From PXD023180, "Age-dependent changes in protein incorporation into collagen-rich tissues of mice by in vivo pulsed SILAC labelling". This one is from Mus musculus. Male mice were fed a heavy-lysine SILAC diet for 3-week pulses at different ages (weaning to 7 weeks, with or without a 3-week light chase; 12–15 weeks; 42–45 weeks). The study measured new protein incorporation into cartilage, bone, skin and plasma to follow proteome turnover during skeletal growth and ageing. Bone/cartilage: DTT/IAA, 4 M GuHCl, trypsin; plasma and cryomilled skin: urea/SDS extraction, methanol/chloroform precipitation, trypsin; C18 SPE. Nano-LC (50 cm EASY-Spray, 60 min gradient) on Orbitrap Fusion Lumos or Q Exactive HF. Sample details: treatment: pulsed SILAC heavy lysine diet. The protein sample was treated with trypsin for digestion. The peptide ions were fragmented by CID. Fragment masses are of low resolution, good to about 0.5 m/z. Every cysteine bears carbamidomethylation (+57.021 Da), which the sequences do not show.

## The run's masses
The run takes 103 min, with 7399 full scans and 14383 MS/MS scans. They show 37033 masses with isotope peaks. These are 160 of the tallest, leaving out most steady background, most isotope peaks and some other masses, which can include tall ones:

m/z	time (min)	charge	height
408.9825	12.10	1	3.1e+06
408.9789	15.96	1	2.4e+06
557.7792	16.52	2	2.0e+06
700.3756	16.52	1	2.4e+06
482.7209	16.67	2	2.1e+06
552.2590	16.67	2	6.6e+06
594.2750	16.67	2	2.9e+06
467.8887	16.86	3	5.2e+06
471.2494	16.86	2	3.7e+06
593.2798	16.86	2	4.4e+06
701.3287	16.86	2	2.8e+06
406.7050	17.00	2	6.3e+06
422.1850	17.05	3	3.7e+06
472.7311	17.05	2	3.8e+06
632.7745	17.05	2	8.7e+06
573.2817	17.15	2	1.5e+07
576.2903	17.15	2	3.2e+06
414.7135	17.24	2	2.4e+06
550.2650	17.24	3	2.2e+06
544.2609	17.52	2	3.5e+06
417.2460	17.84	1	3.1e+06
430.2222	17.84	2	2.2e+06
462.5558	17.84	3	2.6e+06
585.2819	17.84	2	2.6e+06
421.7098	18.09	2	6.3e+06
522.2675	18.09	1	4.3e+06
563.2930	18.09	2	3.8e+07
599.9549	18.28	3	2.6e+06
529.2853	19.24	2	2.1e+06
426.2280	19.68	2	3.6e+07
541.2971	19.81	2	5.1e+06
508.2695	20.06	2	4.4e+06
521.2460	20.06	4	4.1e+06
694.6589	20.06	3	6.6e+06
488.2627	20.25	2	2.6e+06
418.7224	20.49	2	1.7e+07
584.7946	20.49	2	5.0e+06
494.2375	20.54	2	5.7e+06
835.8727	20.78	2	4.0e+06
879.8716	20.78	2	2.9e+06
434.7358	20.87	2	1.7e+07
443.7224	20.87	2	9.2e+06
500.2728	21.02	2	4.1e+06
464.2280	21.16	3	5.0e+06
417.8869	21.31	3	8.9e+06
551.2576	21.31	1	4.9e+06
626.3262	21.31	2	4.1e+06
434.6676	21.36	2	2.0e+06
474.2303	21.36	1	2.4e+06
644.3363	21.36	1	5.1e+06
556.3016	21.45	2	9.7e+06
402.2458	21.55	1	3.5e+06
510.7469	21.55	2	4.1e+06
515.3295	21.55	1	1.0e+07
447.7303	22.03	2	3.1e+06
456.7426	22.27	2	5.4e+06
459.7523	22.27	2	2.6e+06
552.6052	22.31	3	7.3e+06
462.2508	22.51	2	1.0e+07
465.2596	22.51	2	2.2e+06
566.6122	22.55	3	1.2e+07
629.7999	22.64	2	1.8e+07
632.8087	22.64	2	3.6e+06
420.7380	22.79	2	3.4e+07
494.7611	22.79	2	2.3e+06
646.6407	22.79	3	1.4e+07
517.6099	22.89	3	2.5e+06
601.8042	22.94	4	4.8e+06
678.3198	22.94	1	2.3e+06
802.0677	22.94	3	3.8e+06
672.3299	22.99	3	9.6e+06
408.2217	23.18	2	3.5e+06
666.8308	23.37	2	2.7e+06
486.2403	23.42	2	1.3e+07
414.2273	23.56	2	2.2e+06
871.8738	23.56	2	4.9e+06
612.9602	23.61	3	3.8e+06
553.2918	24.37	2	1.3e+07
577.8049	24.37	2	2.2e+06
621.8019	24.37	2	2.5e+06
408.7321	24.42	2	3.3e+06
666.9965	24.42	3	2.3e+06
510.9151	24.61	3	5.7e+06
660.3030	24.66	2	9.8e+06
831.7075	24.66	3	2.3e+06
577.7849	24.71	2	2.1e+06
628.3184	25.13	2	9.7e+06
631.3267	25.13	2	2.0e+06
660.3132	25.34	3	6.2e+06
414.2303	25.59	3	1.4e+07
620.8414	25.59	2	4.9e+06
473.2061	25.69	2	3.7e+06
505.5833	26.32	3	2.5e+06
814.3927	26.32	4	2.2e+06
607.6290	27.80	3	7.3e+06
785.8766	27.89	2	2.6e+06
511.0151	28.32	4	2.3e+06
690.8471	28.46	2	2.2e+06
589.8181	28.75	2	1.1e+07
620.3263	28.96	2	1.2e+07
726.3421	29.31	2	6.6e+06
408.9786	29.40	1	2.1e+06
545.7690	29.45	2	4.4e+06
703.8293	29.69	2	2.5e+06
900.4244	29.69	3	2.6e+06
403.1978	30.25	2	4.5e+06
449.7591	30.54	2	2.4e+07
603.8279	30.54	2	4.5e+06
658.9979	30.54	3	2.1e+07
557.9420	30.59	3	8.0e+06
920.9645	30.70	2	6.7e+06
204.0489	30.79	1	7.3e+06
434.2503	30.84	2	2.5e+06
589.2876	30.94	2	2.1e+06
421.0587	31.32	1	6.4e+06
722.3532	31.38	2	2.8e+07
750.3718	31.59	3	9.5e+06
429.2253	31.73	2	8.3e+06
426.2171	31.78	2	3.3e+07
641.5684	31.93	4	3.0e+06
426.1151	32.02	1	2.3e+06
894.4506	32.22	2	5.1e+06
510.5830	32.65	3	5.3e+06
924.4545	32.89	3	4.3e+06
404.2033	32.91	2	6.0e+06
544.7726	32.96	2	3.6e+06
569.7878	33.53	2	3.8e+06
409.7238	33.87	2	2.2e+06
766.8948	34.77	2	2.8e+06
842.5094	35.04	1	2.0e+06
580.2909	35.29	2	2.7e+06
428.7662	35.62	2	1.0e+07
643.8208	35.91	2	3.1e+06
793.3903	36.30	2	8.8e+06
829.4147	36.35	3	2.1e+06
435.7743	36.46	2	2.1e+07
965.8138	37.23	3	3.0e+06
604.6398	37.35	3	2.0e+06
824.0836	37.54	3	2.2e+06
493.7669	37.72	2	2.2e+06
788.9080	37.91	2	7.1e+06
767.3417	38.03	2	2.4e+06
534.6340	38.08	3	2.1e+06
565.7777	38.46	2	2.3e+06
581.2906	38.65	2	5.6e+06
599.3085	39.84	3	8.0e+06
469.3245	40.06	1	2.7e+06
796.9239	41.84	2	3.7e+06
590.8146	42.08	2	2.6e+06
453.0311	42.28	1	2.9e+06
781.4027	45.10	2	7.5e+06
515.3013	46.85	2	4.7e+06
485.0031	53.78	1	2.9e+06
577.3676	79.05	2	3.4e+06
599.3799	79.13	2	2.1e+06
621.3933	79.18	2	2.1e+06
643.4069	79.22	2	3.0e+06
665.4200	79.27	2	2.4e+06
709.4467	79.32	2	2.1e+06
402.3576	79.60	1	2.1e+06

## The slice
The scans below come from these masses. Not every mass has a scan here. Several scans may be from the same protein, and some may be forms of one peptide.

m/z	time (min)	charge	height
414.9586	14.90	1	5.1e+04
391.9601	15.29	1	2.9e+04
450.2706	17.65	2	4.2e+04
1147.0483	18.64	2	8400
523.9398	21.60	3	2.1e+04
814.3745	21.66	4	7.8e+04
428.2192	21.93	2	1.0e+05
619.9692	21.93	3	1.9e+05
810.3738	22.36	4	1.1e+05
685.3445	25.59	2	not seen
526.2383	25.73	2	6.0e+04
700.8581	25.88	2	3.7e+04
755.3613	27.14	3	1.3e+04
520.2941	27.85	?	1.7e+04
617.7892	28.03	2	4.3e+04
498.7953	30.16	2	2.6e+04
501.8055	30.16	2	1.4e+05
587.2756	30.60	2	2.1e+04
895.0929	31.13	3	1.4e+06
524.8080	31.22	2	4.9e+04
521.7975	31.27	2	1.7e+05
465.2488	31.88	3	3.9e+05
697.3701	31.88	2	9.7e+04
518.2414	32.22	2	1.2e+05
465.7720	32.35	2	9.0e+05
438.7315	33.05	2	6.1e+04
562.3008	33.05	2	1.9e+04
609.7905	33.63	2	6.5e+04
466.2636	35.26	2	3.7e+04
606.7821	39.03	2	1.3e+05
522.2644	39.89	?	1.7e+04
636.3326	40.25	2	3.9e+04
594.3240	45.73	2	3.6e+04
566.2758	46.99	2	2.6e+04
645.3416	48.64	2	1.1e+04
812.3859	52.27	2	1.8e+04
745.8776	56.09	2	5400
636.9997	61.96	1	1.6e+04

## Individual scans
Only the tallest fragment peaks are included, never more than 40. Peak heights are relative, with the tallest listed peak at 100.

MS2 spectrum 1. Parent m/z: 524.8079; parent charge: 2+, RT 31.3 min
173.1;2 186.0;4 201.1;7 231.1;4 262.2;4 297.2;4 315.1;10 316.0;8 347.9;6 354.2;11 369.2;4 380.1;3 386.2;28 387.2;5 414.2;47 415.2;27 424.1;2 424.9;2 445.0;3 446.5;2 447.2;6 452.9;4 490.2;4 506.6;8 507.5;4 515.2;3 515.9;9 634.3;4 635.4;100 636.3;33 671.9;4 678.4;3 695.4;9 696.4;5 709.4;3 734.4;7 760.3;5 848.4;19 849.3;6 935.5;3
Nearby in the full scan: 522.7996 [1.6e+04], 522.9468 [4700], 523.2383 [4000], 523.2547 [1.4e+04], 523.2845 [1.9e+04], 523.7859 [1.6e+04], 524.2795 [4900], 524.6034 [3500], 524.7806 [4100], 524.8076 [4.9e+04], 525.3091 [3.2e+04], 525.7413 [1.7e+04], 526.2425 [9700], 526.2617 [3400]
Ion assignments:
354.2 y3
635.4 y6
734.4 y7
848.4 y8
424.9 y8^2+
935.5 y9
201.1 b2
315.1 b3
414.2 b4
695.4 b7
297.2 b3-H2O
678.4 b7-NH3
173.1 a2
386.2 a4
515.9 parent-H2O^2+
636.3 y6 13C
696.4 b7 13C
849.3 y8 13C
Assignment: ISNVPAISNK(+6) [confident, 99%]

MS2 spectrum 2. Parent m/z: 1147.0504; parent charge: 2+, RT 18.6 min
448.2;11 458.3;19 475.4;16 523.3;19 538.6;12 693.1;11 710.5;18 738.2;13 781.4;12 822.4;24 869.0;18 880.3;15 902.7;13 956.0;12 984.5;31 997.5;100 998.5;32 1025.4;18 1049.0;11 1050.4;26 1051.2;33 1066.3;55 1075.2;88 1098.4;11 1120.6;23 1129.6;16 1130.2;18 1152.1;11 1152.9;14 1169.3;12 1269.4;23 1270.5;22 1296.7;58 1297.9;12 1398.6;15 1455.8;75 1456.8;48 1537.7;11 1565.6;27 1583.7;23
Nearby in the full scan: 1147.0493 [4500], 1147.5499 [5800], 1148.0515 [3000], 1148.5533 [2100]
Ion assignments:
475.4 y4
997.5 y10
1269.4 y13
1398.6 y14
1455.8 y15
1583.7 y16
1075.2 y22^2+
710.5 b8
1296.7 b14
1537.7 b17
458.3 y4-NH3
738.2 y7-H2O
1066.3 y22-H2O^2+
523.3 b6-NH3
998.5 y10 13C
1270.5 y13 13C
1297.9 b14 13C
1456.8 y15 13C
Assignment: GSP(ox)GPQGIKGESGKP(ox)GASGHNGER [doubtful, 30%]

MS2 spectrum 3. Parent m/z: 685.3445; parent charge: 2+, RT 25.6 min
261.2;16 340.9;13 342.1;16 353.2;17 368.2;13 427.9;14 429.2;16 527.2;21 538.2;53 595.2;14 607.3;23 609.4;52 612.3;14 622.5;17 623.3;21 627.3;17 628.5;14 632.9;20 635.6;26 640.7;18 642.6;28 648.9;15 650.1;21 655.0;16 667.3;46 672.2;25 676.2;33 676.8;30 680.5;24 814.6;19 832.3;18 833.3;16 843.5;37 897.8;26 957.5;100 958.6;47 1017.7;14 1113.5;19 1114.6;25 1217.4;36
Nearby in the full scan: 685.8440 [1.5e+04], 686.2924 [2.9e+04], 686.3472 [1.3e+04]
Ion assignments:
353.2 y3
538.2 y5
609.4 y6
680.5 y7
340.9 y7^2+
843.5 y8
957.5 y9
1113.5 y11
650.1 y13^2+
527.2 b6
832.3 b9
1017.7 b11
1217.4 b13
672.2 b7-H2O
676.2 parent-H2O^2+
958.6 y9 13C
Assignment: AGQGVNYAAGQAEK(+6) [confident, 99%]

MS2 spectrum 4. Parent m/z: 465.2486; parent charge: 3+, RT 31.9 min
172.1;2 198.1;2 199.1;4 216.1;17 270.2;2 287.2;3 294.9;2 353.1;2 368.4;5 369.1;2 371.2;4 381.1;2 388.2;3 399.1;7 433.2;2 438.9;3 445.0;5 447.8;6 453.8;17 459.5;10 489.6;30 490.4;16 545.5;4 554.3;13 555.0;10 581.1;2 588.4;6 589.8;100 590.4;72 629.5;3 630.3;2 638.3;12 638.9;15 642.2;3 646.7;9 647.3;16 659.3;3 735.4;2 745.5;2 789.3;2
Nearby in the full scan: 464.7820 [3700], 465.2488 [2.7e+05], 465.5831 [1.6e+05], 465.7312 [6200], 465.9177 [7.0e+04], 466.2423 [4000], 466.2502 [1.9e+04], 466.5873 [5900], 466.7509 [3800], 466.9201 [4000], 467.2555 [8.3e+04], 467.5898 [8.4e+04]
Ion assignments:
588.4 y5
294.9 y5^2+
735.4 y6
368.4 y6^2+
489.6 y8^2+
554.3 y9^2+
589.8 y10^2+
647.3 y11^2+
216.1 b2
287.2 b3
659.3 b6
545.5 y9-H2O^2+
199.1 b2-NH3
399.1 b4-NH3
638.3 y11-NH3^2+ or y11-H2O^2+
459.5 parent-H2O^3+
Assignment: TNAENEFVTIKK [confident, 99%]

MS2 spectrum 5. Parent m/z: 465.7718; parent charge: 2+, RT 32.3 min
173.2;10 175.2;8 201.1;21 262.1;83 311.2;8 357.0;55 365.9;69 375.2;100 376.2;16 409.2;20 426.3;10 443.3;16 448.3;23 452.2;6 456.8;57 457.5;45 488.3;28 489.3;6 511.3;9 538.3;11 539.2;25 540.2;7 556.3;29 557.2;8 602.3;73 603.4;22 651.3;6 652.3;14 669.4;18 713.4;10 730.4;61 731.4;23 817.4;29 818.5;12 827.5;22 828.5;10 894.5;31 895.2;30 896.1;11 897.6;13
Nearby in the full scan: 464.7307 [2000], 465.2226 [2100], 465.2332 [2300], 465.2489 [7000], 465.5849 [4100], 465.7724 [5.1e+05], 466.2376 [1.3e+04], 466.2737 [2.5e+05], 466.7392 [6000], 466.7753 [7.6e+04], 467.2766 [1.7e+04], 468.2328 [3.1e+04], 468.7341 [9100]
Ion assignments:
175.2 y1
262.1 y2
375.2 y3
488.3 y4
602.3 y5
730.4 y6
365.9 y6^2+
817.4 y7
409.2 y7^2+
201.1 b2
443.3 b4
556.3 b5
669.4 b6
713.4 y6-NH3
311.2 b3-H2O
426.3 b4-NH3
538.3 b5-H2O
539.2 b5-NH3
651.3 b6-H2O
652.3 b6-NH3
173.2 a2
456.8 parent-H2O^2+
376.2 y3 13C
489.3 y4 13C
540.2 b5-NH3 13C
557.2 b5 13C
603.4 y5 13C
731.4 y6 13C
818.5 y7 13C
Assignment: LSQNLISR [confident, 99%]

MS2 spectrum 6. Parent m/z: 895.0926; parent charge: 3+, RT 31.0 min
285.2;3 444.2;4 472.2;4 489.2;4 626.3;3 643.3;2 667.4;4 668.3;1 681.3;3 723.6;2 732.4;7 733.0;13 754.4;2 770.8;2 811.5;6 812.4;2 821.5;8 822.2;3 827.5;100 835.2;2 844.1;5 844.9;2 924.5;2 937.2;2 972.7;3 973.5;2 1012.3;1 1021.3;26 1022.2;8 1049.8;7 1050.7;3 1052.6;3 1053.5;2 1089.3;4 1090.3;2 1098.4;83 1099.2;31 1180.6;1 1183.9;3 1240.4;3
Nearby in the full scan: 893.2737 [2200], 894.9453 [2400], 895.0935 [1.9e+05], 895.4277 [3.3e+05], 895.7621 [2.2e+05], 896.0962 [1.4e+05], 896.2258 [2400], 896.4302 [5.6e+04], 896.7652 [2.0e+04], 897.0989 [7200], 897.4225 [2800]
Ion assignments:
667.4 y7
754.4 y8
811.5 y9
924.5 y10
1052.6 y12
1180.6 y13
844.1 y19^2+
972.7 y22^2+
1021.3 y23^2+
1049.8 y24^2+
1098.4 y25^2+
1183.9 y27^2+
1240.4 y28^2+
827.5 y28^3+
489.2 b5
643.3 b7
937.2 b21^2+
472.2 b5-NH3
626.3 b7-NH3
668.3 y7 13C
812.4 y9 13C
1053.5 y12 13C
Assignment: GFP(ox)GNPGPP(ox)GSP(ox)GAAGHQGAIGSP(ox)GPAGPR [leaning, 65%]

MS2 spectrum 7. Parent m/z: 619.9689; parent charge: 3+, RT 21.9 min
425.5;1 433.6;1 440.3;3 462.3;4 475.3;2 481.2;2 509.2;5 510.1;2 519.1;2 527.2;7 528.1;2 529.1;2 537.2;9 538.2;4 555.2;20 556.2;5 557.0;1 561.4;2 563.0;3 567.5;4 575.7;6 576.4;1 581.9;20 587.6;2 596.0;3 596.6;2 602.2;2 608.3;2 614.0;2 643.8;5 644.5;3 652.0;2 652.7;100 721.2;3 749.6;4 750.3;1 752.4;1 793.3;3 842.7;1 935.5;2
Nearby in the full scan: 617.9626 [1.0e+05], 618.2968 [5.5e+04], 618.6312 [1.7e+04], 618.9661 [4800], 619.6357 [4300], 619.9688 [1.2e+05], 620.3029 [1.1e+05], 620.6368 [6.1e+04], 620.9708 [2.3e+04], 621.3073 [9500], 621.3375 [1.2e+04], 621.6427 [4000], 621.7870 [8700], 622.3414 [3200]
Ion assignments:
462.3 y9^2+
567.5 y11^2+
596.0 y12^2+
652.7 y13^2+
721.2 y14^2+
749.6 y15^2+
581.9 y18^3+
555.2 b6
935.5 b10
537.2 b6-H2O
538.2 b6-H2O 13C
556.2 b6 13C
Assignment: DGTSGHP(ox)GPIGPP(ox)GPRGNR [leaning, 70%]

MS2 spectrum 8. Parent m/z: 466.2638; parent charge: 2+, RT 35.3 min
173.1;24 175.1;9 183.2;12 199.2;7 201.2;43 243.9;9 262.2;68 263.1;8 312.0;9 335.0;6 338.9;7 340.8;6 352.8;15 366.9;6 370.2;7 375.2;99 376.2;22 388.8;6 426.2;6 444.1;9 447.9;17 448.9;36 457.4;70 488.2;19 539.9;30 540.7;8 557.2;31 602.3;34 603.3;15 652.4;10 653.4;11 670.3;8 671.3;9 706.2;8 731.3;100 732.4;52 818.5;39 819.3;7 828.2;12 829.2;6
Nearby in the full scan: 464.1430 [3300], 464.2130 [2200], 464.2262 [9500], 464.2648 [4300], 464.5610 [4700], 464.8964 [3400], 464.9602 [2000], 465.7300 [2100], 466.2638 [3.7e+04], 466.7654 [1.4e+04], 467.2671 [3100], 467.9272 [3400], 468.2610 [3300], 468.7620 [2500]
Against scan 5, this peptide measures about 0.98 Da heavier. Shared peaks include that scan's b2, y1, y2, y3, y4 and y5.
Ion assignments:
175.1 y1
262.2 y2
375.2 y3
488.2 y4
602.3 y5
731.3 y6
818.5 y7
201.2 b2
444.1 b4
557.2 b5
670.3 b6
183.2 b2-H2O
312.0 b3-H2O
426.2 b4-H2O
652.4 b6-H2O
653.4 b6-NH3
173.1 a2
457.4 parent-H2O^2+
376.2 y3 13C
603.3 y5 13C
732.4 y6 13C
Assignment: LSQ(deam)NLISR [fairly confident, 90%] or LSQN(deam)LISR [doubtful, 10%]
The site of the modification is ambiguous.

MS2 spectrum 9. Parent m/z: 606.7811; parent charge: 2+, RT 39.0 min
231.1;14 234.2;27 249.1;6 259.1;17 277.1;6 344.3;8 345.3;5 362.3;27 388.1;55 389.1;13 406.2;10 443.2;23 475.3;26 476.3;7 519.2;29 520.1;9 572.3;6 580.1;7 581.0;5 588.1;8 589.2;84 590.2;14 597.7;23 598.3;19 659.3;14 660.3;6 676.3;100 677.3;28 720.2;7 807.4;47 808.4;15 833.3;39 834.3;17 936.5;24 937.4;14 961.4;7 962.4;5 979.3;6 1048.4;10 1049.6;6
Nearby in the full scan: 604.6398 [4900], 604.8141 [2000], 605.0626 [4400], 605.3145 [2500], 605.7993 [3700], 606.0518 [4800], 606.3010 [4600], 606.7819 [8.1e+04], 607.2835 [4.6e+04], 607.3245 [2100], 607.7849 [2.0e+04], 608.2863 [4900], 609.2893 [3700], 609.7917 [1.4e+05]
Ion assignments:
234.2 y2
362.3 y3
475.3 y4
589.2 y5
676.3 y6
807.4 y7
936.5 y8
277.1 b2
406.2 b3
979.3 b8
344.3 y3-H2O
572.3 y5-NH3
659.3 y6-NH3
259.1 b2-H2O
388.1 b3-H2O
519.2 b4-H2O
720.2 b6-H2O
833.3 b7-H2O
961.4 b8-H2O
1048.4 b9-H2O
249.1 a2
597.7 parent-H2O^2+
389.1 b3-H2O 13C
476.3 y4 13C
520.1 b4-H2O 13C
590.2 y5 13C
660.3 y6-NH3 13C
677.3 y6 13C
808.4 y7 13C
937.4 y8 13C
1049.6 b9-H2O 13C
Assignment: EFEMSNLQSK [confident, 99%]

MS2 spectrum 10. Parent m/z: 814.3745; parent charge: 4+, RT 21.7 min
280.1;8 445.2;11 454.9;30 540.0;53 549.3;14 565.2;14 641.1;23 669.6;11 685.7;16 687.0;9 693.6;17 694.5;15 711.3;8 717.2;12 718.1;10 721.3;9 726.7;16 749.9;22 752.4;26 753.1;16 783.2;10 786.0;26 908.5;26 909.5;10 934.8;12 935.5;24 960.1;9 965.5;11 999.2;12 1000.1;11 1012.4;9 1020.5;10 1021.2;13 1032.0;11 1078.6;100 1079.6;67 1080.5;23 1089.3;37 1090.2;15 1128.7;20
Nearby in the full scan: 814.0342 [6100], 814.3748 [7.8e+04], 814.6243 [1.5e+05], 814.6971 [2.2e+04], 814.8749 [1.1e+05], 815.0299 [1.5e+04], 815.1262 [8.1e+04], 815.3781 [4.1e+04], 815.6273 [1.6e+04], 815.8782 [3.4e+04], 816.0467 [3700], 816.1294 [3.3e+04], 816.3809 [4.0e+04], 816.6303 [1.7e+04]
Ion assignments:
445.2 y5
641.1 y7
908.5 y10
454.9 y10^2+
965.5 y11
1078.6 y12
540.0 y12^2+
693.6 y15^2+
934.8 y21^2+
565.2 b12^2+
935.5 b21^2+
1020.5 b23^2+
1089.3 b24^2+
783.2 b26^3+
909.5 y10 13C
1079.6 y12 13C
Assignment: DGSP(ox)GGKGDRGENGSP(ox)GAP(ox)GAP(ox)GHP(ox)GPP(ox)GPVGPSGK [doubtful, 35%]

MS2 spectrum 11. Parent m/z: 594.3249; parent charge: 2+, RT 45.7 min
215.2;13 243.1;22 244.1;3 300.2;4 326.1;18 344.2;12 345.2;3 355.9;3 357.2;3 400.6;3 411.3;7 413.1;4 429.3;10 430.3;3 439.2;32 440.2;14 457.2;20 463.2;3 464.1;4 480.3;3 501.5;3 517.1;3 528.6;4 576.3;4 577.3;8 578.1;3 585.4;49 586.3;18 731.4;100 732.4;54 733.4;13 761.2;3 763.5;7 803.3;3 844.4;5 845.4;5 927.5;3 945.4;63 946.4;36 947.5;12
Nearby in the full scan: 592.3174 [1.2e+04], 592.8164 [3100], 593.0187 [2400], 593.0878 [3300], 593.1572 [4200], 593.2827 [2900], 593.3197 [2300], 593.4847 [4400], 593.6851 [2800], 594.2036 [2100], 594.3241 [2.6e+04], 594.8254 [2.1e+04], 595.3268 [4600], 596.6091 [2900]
Ion assignments:
300.2 y2
463.2 y3
731.4 y6
844.4 y7
945.4 y8
243.1 b2
344.2 b3
457.2 b4
927.5 y8-H2O
326.1 b3-H2O
439.2 b4-H2O
215.2 a2
429.3 a4
585.4 parent-H2O^2+
732.4 y6 13C
946.4 y8 13C
Assignment: IETIPNGYFK(+6) [confident, 99%]

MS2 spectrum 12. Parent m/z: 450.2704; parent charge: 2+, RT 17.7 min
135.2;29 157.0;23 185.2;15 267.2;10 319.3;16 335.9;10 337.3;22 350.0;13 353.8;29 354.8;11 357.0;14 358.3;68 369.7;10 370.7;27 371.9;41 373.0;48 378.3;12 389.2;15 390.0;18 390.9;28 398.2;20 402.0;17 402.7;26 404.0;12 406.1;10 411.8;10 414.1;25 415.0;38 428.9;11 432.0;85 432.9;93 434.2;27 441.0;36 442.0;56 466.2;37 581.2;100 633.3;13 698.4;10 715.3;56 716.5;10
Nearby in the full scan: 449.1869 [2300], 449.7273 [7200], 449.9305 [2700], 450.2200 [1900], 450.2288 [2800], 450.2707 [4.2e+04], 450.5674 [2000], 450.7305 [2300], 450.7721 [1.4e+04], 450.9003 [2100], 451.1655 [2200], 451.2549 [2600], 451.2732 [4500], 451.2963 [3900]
Ion assignments:
267.2 y2
466.2 y4
581.2 y5
715.3 y6
358.3 y6^2+
415.0 y7^2+
185.2 b2
319.3 b3
434.2 b4
633.3 b6
135.2 y1-H2O
698.4 y6-NH3
157.0 a2
441.0 parent-H2O^2+
716.5 y6 13C
Assignment: ALK(+6)DAQNK(+6) [confident, 99%]

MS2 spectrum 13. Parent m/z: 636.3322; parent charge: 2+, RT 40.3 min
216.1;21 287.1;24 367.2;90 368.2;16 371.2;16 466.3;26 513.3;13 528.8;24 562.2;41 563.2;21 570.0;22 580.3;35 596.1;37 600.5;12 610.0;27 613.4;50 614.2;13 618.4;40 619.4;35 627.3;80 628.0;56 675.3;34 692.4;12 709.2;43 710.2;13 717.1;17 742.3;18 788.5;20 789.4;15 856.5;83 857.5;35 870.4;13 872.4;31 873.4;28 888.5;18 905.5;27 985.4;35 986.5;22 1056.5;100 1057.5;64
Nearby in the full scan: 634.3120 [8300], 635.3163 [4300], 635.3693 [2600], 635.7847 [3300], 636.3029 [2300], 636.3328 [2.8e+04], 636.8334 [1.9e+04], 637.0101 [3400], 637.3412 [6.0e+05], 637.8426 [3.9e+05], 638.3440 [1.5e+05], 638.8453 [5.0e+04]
Against scan 4, this peptide measures about 122.07 Da lighter. Shared peaks include that scan's b2 and b3. Moved by the same mass, divided by the ion's charge: scan 4's y5 to 466.3 (y4 here), y6 to 613.4 (y5 here), y10^2+ to 528.8 (y9^2+ here).
Ion assignments:
367.2 y3
466.3 y4
613.4 y5
742.3 y6
856.5 y7
985.4 y8
1056.5 y9
528.8 y9^2+
216.1 b2
287.1 b3
905.5 b8
513.3 b5-NH3
627.3 parent-H2O^2+
368.2 y3 13C
614.2 y5 13C
857.5 y7 13C
986.5 y8 13C
1057.5 y9 13C
Assignment: TNAENEFVTIK(+6) [confident, 99%]

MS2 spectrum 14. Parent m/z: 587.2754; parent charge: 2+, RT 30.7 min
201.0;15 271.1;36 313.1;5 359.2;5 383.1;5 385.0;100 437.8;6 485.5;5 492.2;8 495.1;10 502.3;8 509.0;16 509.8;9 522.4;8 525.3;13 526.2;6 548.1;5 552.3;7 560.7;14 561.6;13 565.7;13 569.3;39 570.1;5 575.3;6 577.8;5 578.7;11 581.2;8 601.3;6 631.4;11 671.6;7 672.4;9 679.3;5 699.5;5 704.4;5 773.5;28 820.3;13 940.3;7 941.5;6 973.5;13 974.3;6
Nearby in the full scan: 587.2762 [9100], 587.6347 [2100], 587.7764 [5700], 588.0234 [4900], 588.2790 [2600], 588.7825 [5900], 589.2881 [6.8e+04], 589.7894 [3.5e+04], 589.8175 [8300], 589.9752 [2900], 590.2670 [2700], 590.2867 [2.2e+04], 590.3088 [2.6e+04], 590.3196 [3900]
Ion assignments:
525.3 y4
672.4 y5
773.5 y6
973.5 y8
201.0 b2
502.3 b5
383.1 b4-H2O
526.2 y4 13C
Assignment: AEAETFYQSK [confident, 99%]

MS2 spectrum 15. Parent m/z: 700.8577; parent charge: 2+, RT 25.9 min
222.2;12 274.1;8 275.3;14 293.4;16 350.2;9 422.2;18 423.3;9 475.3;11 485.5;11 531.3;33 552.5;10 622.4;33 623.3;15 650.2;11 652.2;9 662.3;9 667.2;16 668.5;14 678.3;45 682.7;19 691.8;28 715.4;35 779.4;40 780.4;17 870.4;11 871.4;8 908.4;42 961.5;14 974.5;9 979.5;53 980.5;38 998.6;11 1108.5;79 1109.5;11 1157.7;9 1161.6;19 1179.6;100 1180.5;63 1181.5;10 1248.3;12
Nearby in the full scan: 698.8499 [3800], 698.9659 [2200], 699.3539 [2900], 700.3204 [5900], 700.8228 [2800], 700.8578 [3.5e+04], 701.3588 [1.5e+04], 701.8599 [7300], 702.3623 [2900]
Ion assignments:
531.3 y4
678.3 y5
779.4 y6
908.4 y7
979.5 y8
1108.5 y9
1179.6 y10
222.2 b2
293.4 b3
422.2 b4
622.4 b6
870.4 b8
1161.6 b10
350.2 y3-H2O
961.5 y8-H2O
275.3 b3-H2O
475.3 b5-H2O
691.8 parent-H2O^2+
623.3 b6 13C
780.4 y6 13C
980.5 y8 13C
1109.5 y9 13C
1180.5 y10 13C
Assignment: SK(+6)AEAETFYQSK(+6) [confident, 99%]

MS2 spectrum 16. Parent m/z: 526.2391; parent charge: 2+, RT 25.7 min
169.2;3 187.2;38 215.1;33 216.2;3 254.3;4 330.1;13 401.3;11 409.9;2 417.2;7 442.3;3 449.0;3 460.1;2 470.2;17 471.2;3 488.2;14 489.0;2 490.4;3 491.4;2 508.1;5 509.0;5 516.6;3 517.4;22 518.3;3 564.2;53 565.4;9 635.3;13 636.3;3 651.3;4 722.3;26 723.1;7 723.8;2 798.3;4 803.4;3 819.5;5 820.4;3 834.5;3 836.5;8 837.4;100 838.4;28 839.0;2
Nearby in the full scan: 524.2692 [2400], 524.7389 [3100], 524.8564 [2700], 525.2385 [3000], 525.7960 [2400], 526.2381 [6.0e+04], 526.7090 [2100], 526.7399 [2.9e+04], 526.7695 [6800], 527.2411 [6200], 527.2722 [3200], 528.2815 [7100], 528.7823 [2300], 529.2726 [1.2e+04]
Ion assignments:
254.3 y2
401.3 y3
564.2 y4
635.3 y5
722.3 y6
837.4 y7
215.1 b2
330.1 b3
417.2 b4
488.2 b5
651.3 b6
798.3 b7
470.2 b5-H2O
187.2 a2
517.4 parent-H2O^2+
471.2 b5-H2O 13C
489.0 b5 13C
565.4 y4 13C
636.3 y5 13C
723.1 y6 13C
838.4 y7 13C
Assignment: DVDSAYM(ox)TK(+6) [confident, 99%]

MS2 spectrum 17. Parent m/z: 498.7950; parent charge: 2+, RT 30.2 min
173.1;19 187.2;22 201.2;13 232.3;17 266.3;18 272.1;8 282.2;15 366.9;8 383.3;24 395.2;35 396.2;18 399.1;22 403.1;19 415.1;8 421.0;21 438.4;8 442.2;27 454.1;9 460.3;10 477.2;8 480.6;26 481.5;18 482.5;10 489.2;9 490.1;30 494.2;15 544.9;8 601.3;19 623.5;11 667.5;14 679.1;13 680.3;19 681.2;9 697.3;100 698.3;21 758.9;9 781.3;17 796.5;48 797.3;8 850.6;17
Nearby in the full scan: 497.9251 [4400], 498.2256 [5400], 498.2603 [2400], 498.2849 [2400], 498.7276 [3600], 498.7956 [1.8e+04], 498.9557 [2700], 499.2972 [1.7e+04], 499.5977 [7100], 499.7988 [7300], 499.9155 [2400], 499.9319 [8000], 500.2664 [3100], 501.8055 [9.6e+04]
Ion assignments:
383.3 y3
697.3 y6
796.5 y7
201.2 b2
850.6 b8
266.3 y2-H2O
282.2 b3-H2O
173.1 a2
490.1 parent-H2O^2+
698.3 y6 13C
Assignment: LSVSQVVHK [confident, 99%]

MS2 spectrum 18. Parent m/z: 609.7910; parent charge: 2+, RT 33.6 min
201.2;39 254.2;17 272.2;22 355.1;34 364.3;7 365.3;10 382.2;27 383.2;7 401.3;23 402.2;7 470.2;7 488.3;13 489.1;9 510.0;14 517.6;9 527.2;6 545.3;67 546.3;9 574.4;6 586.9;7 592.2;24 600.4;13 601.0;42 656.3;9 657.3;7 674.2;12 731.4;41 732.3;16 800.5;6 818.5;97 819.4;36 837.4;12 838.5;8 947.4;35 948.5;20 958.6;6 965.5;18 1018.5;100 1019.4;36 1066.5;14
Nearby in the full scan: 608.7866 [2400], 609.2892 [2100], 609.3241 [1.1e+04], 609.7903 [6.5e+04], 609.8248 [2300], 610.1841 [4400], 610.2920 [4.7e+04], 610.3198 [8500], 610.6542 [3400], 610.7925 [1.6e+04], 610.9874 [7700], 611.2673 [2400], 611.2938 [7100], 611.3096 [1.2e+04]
Ion assignments:
254.2 y2
382.2 y3
545.3 y4
731.4 y5
818.5 y6
947.4 y7
1018.5 y8
510.0 y8^2+
574.4 y9^2+
201.2 b2
272.2 b3
401.3 b4
488.3 b5
674.2 b6
837.4 b7
965.5 b8
1066.5 b9
364.3 y3-H2O
365.3 y3-NH3
800.5 y6-H2O
470.2 b5-H2O
656.3 b6-H2O
601.0 parent-H2O^2+
402.2 b4 13C
546.3 y4 13C
732.3 y5 13C
819.4 y6 13C
838.5 b7 13C
948.5 y7 13C
1019.4 y8 13C
Assignment: AEAESWYQTK(+6) [confident, 99%]

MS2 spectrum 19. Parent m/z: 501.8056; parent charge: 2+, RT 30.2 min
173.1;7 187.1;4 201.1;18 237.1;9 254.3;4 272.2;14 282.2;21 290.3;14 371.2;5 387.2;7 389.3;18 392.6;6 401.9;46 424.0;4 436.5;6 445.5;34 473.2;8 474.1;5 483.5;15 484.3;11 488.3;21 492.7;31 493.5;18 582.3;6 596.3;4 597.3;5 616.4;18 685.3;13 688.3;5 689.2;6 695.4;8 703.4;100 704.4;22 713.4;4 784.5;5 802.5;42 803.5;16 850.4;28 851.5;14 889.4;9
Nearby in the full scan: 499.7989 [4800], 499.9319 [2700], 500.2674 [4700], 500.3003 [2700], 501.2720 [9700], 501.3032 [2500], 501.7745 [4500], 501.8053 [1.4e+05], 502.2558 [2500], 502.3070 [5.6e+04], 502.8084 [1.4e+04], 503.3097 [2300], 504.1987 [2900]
Compared with scan 17, the neutral mass is about 6.02 Da heavier. The peaks in common include scan 17's b2 and b8. Moved by the same mass: scan 17's y3 to 389.3, y6 to 703.4, y7 to 802.5.
Ion assignments:
290.3 y2
389.3 y3
488.3 y4
616.4 y5
703.4 y6
802.5 y7
401.9 y7^2+
889.4 y8
445.5 y8^2+
201.1 b2
387.2 b4
713.4 b7
850.4 b8
371.2 y3-H2O
784.5 y7-H2O
282.2 b3-H2O
596.3 b6-H2O
597.3 b6-NH3
695.4 b7-H2O
173.1 a2
272.2 a3
685.3 y6-H2O or a7
492.7 parent-H2O^2+
704.4 y6 13C
803.5 y7 13C
851.5 b8 13C
Assignment: LSVSQVVHK(+6) [confident, 99%]

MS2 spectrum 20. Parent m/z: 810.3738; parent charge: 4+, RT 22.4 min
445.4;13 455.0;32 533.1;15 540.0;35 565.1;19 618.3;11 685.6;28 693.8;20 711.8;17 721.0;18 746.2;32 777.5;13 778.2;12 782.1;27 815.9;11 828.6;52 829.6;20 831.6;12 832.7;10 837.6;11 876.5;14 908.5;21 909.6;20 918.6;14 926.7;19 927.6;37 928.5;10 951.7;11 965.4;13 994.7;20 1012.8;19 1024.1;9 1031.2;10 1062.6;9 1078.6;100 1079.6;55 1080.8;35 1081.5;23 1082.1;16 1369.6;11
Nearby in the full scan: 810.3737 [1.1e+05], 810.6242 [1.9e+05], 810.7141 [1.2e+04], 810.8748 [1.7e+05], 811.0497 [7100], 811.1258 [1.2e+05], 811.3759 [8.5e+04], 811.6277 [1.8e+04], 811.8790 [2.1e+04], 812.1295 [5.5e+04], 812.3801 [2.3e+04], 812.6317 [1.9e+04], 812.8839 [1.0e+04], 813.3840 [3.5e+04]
Ion assignments:
445.4 y5
908.5 y10
455.0 y10^2+
965.4 y11
1078.6 y12
540.0 y12^2+
926.7 y21^2+
618.3 y21^3+
927.6 b21^2+
1369.6 b15-H2O
1012.8 b23^2+ or b34^3+
1079.6 y12 13C
Assignment: DGSP(ox)GGKGDRGENGSP(ox)GAPGAP(ox)GHP(ox)GPP(ox)GPVGPSGK [doubtful, 15%] or DGSP(ox)GGKGDRGENGSPGAP(ox)GAP(ox)GHP(ox)GPP(ox)GPVGPSGK [doubtful, 15%] or DGSP(ox)GGKGDRGENGSP(ox)GAP(ox)GAPGHP(ox)GPP(ox)GPVGPSGK [doubtful, 10%]
The site of the modification is ambiguous.

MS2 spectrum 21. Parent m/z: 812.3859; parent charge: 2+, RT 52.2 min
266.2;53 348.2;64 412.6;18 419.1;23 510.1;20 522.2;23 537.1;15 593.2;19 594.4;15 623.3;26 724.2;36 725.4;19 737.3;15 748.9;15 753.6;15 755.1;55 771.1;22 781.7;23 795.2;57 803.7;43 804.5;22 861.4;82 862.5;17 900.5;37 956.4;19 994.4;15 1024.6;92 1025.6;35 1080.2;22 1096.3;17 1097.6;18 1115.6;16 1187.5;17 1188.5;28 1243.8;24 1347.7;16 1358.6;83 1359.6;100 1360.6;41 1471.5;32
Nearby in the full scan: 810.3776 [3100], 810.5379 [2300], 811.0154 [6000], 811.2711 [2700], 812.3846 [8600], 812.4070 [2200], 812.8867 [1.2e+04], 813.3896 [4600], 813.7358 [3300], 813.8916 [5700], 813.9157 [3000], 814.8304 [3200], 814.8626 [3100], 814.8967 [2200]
Ion assignments:
266.2 y2
510.1 y4
623.3 y5
724.2 y6
861.4 y7
1024.6 y8
1187.5 y9
594.4 y9^2+
755.1 y12^2+
900.5 b7
1243.8 b10
1358.6 b11
1471.5 b12
348.2 b3-H2O
419.1 b4-H2O
1096.3 b9-H2O
803.7 parent-H2O^2+
725.4 y6 13C
862.5 y7 13C
1025.6 y8 13C
Assignment: DYSAYYHTIEDLK(+6) [confident, 99%]

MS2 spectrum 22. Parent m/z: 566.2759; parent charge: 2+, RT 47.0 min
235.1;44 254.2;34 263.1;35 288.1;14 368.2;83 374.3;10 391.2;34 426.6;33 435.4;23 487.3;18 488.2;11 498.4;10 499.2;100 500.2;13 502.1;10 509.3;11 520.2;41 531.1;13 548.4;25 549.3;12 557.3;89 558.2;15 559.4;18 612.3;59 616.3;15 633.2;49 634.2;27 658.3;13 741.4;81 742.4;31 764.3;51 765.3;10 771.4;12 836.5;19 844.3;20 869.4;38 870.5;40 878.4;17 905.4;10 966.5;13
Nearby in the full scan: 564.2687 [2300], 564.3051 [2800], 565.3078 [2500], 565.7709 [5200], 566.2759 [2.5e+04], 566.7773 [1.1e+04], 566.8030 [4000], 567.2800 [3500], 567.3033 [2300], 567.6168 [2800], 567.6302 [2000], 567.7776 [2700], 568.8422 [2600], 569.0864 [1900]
Ion assignments:
254.2 y2
368.2 y3
499.2 y4
612.3 y5
741.4 y6
869.4 y7
435.4 y7^2+
263.1 b2
391.2 b3
520.2 b4
633.2 b5
764.3 b6
878.4 b7
502.1 b4-H2O
616.3 b5-NH3
235.1 a2
557.3 parent-H2O^2+
500.2 y4 13C
742.4 y6 13C
765.3 b6 13C
Assignment: DFQELMNTK(+6) [confident, 99%]

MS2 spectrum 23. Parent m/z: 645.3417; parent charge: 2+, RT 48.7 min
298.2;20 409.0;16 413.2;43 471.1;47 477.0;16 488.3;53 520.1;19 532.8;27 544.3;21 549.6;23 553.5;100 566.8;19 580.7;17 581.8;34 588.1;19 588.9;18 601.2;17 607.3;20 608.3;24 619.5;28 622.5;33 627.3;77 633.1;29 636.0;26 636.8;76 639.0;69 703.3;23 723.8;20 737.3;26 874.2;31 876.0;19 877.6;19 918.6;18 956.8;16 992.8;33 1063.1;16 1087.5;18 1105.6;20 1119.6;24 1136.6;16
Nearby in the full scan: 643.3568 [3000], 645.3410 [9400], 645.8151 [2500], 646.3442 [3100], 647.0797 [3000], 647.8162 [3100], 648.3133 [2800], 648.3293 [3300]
Ion assignments:
488.3 y4
601.2 y5
877.6 y7
1105.6 y9
553.5 y9^2+
298.2 b3
413.2 b4
1087.5 y9-H2O
Assignment: LALDM(ox)EIATYK(+6) [confident, 99%]

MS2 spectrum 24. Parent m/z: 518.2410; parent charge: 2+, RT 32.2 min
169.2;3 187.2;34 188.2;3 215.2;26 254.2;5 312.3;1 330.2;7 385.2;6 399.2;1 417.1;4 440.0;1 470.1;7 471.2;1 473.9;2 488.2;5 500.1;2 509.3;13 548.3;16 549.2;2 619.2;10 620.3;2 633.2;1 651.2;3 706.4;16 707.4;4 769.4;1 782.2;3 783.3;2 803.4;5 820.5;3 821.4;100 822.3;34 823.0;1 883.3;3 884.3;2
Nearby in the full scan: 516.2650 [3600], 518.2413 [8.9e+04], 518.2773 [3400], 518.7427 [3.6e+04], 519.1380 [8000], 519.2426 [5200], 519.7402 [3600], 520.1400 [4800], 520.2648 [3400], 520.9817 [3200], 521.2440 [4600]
Against scan 16, the neutral mass is about 16.00 Da lighter. Recurring here: that scan's b2, b3, b4, b5, b6 and y2. Moved by the same mass: that scan's b7 to 782.2, y3 to 385.2, y4 to 548.3, y5 to 619.2, y6 to 706.4.
Ion assignments:
254.2 y2
385.2 y3
548.3 y4
619.2 y5
706.4 y6
821.4 y7
215.2 b2
330.2 b3
417.1 b4
488.2 b5
651.2 b6
782.2 b7
883.3 b8
803.4 y7-H2O
470.1 b5-H2O
187.2 a2
509.3 parent-H2O^2+
549.2 y4 13C
620.3 y5 13C
707.4 y6 13C
783.3 b7 13C
822.3 y7 13C
884.3 b8 13C
Assignment: DVDSAYMTK(+6) [confident, 99%]

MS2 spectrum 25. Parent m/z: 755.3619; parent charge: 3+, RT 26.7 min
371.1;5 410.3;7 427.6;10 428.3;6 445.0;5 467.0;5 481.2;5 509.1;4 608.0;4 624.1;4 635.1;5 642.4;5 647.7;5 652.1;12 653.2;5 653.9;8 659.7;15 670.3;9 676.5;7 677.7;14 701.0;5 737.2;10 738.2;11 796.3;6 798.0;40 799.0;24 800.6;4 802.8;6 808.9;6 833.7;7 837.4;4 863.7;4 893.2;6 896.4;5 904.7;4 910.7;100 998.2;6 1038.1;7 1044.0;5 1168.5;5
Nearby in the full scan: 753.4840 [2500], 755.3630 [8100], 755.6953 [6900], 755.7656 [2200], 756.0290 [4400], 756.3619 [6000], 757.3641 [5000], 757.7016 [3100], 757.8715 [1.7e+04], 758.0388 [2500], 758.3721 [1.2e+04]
Ion assignments:
798.0 y18^2+
833.7 y19^2+
670.3 b8
677.7 y15^2+ or b16-H2O^2+
910.7 y21^2+ or b21^2+
Assignment: GENGSPGAP(ox)GAPGHP(ox)GPPGPVGPSGK [doubtful, 10%] or GENGSPGAP(ox)GAPGHPGPP(ox)GPVGPSGK [doubtful, 10%] or GENGSPGAP(ox)GAP(ox)GHPGPPGPVGPSGK [doubtful, 10%]
The site of the modification is ambiguous.

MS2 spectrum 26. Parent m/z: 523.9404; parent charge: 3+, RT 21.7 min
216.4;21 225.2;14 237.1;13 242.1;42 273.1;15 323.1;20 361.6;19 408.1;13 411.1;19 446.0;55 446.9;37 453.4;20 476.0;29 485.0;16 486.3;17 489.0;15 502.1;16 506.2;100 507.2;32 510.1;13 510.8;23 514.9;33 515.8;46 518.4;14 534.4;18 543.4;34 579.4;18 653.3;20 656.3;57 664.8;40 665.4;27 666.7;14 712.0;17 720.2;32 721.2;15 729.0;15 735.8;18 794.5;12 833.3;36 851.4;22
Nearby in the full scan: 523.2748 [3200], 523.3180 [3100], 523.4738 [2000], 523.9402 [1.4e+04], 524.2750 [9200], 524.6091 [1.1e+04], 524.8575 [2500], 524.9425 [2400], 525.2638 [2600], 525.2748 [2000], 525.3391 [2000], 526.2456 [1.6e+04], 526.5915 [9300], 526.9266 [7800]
Ion assignments:
579.4 y5
543.4 y10^2+
664.8 y12^2+
729.0 y13^2+
242.1 b2
225.2 b2-NH3
518.4 parent-H2O^3+
Assignment: LQQDVHNGVNQPSK(+6) [confident, 99%]

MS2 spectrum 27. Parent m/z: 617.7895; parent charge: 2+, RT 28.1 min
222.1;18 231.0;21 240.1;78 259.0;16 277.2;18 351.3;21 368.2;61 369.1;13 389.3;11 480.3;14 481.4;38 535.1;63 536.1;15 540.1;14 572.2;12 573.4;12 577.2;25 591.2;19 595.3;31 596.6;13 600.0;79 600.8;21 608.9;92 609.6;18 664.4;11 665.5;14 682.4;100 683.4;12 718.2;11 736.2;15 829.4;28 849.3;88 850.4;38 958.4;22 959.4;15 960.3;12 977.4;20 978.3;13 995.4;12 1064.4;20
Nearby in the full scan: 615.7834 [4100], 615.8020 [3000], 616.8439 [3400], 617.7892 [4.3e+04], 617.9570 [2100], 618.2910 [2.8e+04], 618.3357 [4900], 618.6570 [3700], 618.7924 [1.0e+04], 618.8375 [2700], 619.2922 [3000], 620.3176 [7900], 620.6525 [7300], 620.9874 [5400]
Relative to scan 9, the neutral mass is about 22.02 Da heavier. Shared peaks include that scan's b2. Shifted by that mass: scan 9's y7 to 829.4, y8 to 958.4.
Ion assignments:
240.1 y2
368.2 y3
481.4 y4
595.3 y5
682.4 y6
829.4 y7
958.4 y8
277.2 b2
995.4 b8
222.1 y2-H2O
351.3 y3-NH3
664.4 y6-H2O
259.0 b2-H2O
535.1 b4-H2O
736.2 b6-H2O
849.3 b7-H2O
977.4 b8-H2O
1064.4 b9-H2O
608.9 parent-H2O^2+
369.1 y3 13C
536.1 b4-H2O 13C
683.4 y6 13C
850.4 b7-H2O 13C
959.4 y8 13C
978.3 b8-H2O 13C
Assignment: EFEM(ox)SNLQSK(+6) [confident, 99%]

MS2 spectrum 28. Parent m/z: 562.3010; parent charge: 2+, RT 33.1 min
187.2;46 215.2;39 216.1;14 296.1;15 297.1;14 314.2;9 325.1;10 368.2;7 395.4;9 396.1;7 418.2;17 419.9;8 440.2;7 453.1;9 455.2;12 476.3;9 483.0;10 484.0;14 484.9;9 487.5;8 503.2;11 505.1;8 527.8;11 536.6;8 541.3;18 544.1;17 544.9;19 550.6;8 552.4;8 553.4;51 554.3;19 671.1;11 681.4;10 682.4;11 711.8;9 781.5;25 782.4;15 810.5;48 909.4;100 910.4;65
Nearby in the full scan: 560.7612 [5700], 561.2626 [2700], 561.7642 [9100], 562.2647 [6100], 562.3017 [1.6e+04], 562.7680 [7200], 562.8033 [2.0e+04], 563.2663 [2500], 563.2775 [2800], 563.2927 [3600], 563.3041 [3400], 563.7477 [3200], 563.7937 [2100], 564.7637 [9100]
Ion assignments:
325.1 y3
552.4 y5
681.4 y6
810.5 y7
909.4 y8
455.2 y8^2+
215.2 b2
314.2 b3
296.1 b3-H2O
781.5 b7-H2O
187.2 a2
553.4 parent-H2O^2+
782.4 b7-H2O 13C
910.4 y8 13C
Assignment: TIVEEVQDGK(+6) [confident, 99%]

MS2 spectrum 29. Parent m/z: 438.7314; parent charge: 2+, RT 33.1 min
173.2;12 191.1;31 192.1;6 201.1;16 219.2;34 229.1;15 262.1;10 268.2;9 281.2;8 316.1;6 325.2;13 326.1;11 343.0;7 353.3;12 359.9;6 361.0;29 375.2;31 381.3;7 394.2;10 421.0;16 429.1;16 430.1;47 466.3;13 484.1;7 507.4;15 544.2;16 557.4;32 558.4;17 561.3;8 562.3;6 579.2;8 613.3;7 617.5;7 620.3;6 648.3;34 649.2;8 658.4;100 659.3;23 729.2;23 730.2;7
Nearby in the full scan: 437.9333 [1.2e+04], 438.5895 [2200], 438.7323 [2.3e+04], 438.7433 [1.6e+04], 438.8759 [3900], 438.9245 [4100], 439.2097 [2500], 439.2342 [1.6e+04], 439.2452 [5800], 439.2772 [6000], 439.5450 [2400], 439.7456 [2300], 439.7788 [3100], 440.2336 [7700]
Ion assignments:
268.2 y2
381.3 y3
544.2 y4
658.4 y5
729.2 y6
219.2 b2
201.1 b2-H2O
316.1 b3-NH3
191.1 a2
430.1 parent-H2O^2+
659.3 y5 13C
730.2 y6 13C
Assignment: FANYIDK(+6) [confident, 99%]

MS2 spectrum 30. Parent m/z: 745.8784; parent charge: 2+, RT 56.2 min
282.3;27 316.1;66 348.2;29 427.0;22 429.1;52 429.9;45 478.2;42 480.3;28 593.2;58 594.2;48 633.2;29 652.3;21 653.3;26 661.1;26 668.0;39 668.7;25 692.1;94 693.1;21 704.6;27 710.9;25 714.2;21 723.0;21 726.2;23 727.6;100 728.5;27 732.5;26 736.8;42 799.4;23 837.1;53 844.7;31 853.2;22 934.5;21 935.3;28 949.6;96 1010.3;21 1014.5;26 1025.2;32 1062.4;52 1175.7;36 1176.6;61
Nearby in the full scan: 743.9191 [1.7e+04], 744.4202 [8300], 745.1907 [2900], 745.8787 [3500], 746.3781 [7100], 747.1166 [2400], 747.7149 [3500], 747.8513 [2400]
Ion assignments:
478.2 y4
593.2 y5
692.1 y6
1062.4 y9
1175.7 y10
316.1 b2
429.1 b3
799.4 b6
652.3 b5-H2O
653.3 b5-NH3 or y11^2+
736.8 parent-H2O^2+
693.1 y6 13C
Assignment: WELLQQ(deam)VDTTTR [leaning, 65%] or WELLQ(deam)QVDTTTR [doubtful, 35%]
The site of the modification is ambiguous.

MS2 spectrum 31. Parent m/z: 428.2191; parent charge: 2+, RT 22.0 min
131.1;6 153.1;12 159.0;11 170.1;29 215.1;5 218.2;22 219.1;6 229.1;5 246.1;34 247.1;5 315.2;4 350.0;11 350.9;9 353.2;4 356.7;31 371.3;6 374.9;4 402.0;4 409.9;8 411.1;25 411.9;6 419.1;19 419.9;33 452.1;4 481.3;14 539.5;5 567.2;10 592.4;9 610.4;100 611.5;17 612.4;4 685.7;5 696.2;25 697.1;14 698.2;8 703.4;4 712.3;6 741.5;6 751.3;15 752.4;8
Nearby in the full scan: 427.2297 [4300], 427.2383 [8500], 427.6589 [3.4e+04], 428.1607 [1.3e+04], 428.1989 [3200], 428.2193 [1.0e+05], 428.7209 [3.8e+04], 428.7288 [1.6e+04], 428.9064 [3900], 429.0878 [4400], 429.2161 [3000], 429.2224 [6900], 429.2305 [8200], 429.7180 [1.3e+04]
Ion assignments:
153.1 y1
353.2 y3
481.3 y4
610.4 y5
741.5 y6
371.3 y6^2+
246.1 b2
374.9 b3
703.4 b6
592.4 y5-H2O
229.1 b2-NH3
218.2 a2
419.1 parent-H2O^2+
611.5 y5 13C
Assignment: NMEQTVK(+6) [confident, 98%]

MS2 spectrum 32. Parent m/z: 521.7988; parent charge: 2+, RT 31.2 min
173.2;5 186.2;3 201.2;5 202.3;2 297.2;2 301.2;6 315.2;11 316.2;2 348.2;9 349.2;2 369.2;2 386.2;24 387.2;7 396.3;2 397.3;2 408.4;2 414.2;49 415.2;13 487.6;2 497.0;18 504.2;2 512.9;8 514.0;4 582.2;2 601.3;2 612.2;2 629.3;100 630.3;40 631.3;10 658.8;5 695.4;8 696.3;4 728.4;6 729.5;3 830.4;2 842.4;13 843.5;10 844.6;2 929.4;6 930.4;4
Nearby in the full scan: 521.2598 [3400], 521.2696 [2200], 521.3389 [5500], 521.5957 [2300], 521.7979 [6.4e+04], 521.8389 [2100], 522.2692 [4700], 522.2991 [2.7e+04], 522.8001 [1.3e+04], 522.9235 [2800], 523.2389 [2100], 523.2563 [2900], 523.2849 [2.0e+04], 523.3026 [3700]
Compared with scan 1, this peptide measures about 6.02 Da lighter. Recurring here: scan 1's b2, b3, b4 and b7. Moved by the same mass: scan 1's y3 to 348.2, y6 to 629.3, y7 to 728.4, y8 to 842.4, y9 to 929.4.
Ion assignments:
348.2 y3
629.3 y6
728.4 y7
842.4 y8
929.4 y9
201.2 b2
315.2 b3
414.2 b4
582.2 b6
695.4 b7
297.2 b3-H2O
396.3 b4-H2O
173.2 a2
386.2 a4
512.9 parent-H2O^2+
415.2 b4 13C
630.3 y6 13C
696.3 b7 13C
729.5 y7 13C
930.4 y9 13C
Assignment: ISNVPAISNK [confident, 99%]

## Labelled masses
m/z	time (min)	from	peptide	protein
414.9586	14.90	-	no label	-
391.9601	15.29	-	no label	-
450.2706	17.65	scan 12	ALK(+6)DAQNK(+6)	Krt1 (or a close relative)
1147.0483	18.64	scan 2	GSP(ox)GPQGIKGESGKP(ox)GASGHNGER (only a guess)	Col3a1, if the peptide is right
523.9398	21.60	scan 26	LQQDVHNGVNQPSK(+6)	Sbsn
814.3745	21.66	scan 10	DGSP(ox)GGKGDRGENGSP(ox)GAP(ox)GAP(ox)GHP(ox)GPP(ox)GPVGPSGK (only a guess)	Col3a1, if the peptide is right
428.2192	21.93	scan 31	NMEQTVK(+6)	Myh4 (or a close relative)
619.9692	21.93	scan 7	DGTSGHP(ox)GPIGPP(ox)GPRGNR (uncertain)	Col3a1, if the peptide is right
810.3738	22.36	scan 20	DGSP(ox)GGKGDRGENGSP(ox)GAPGAP(ox)GHP(ox)GPP(ox)GPVGPSGK (only a guess)	Col3a1, if the peptide is right
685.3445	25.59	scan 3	AGQGVNYAAGQAEK(+6)	Sbsn
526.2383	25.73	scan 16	DVDSAYM(ox)TK(+6)	Krt1 (or a close relative)
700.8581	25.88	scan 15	SK(+6)AEAETFYQSK(+6)	Krt1 (or a close relative)
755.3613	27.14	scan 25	GENGSPGAP(ox)GAPGHP(ox)GPPGPVGPSGK (only a guess)	Col3a1, if the peptide is right
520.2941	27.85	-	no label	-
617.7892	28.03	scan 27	EFEM(ox)SNLQSK(+6)	Myh4 (or a close relative)
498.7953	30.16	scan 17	LSVSQVVHK	Serpina3k (or a close relative)
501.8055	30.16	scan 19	LSVSQVVHK(+6)	Serpina3k (or a close relative)
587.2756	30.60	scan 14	AEAETFYQSK	Krt1 (or a close relative)
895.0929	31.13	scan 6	GFP(ox)GNPGPP(ox)GSP(ox)GAAGHQGAIGSP(ox)GPAGPR (uncertain)	Col3a1, if the peptide is right
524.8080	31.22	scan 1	ISNVPAISNK(+6)	Prelp
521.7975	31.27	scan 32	ISNVPAISNK	Prelp
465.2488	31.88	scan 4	TNAENEFVTIKK	Krt1 (or a close relative)
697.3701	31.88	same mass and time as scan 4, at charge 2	TNAENEFVTIKK	Krt1 (or a close relative)
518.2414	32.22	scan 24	DVDSAYMTK(+6)	Krt1 (or a close relative)
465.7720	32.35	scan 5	LSQNLISR	Prelp
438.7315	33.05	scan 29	FANYIDK(+6)	Vim
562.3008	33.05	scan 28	TIVEEVQDGK(+6)	Krt17 (or a close relative)
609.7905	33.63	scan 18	AEAESWYQTK(+6)	Krt6a (or a close relative)
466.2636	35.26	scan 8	LSQ(deam)NLISR (site uncertain)	Prelp
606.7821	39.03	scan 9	EFEMSNLQSK	Myh4 (or a close relative)
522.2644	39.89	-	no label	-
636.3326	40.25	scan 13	TNAENEFVTIK(+6)	Krt1 (or a close relative)
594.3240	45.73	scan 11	IETIPNGYFK(+6)	Prelp
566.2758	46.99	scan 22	DFQELMNTK(+6)	Krt1 (or a close relative)
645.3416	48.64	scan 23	LALDM(ox)EIATYK(+6)	Krt1 (or a close relative)
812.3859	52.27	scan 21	DYSAYYHTIEDLK(+6)	Krt17 (or a close relative)
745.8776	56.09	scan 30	WELLQQ(deam)VDTTTR (site uncertain)	Krt1 (or a close relative)
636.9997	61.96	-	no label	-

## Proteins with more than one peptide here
- Scans 1, 5, 8, 11 and 32: 3 peptides of Prolargin (Prelp, Q9JK53). These scans cover residues 174-181, 250-259 and 299-308 of its 378 residues.
- Scans 3 and 26: 2 peptides of Suprabasin (Sbsn, Q8CIT9). These scans cover residues 601-614 and 634-647 of its 700 residues.
- Scans 4, 12, 13, 14, 15, 16, 22, 23, 24 and 30: 9 peptides of Keratin, type II cytoskeletal 1 (Krt1, P04104). These scans cover residues 220-231, 286-306, 373-384, 444-451 and 472-491 of its 637 residues.
- Scans 9, 27 and 31: 2 peptides of Myosin-4 (Myh4, Q5SX39). These scans cover residues 1088-1097 and 1789-1795 of its 1939 residues. Each could also come from a close relative.
- Scans 21 and 28: 2 peptides of Keratin, type I cytoskeletal 17 (Krt17, Q9QWL7). These scans cover residues 130-142 and 411-420 of its 433 residues. 1 of the peptides could also come from a close relative.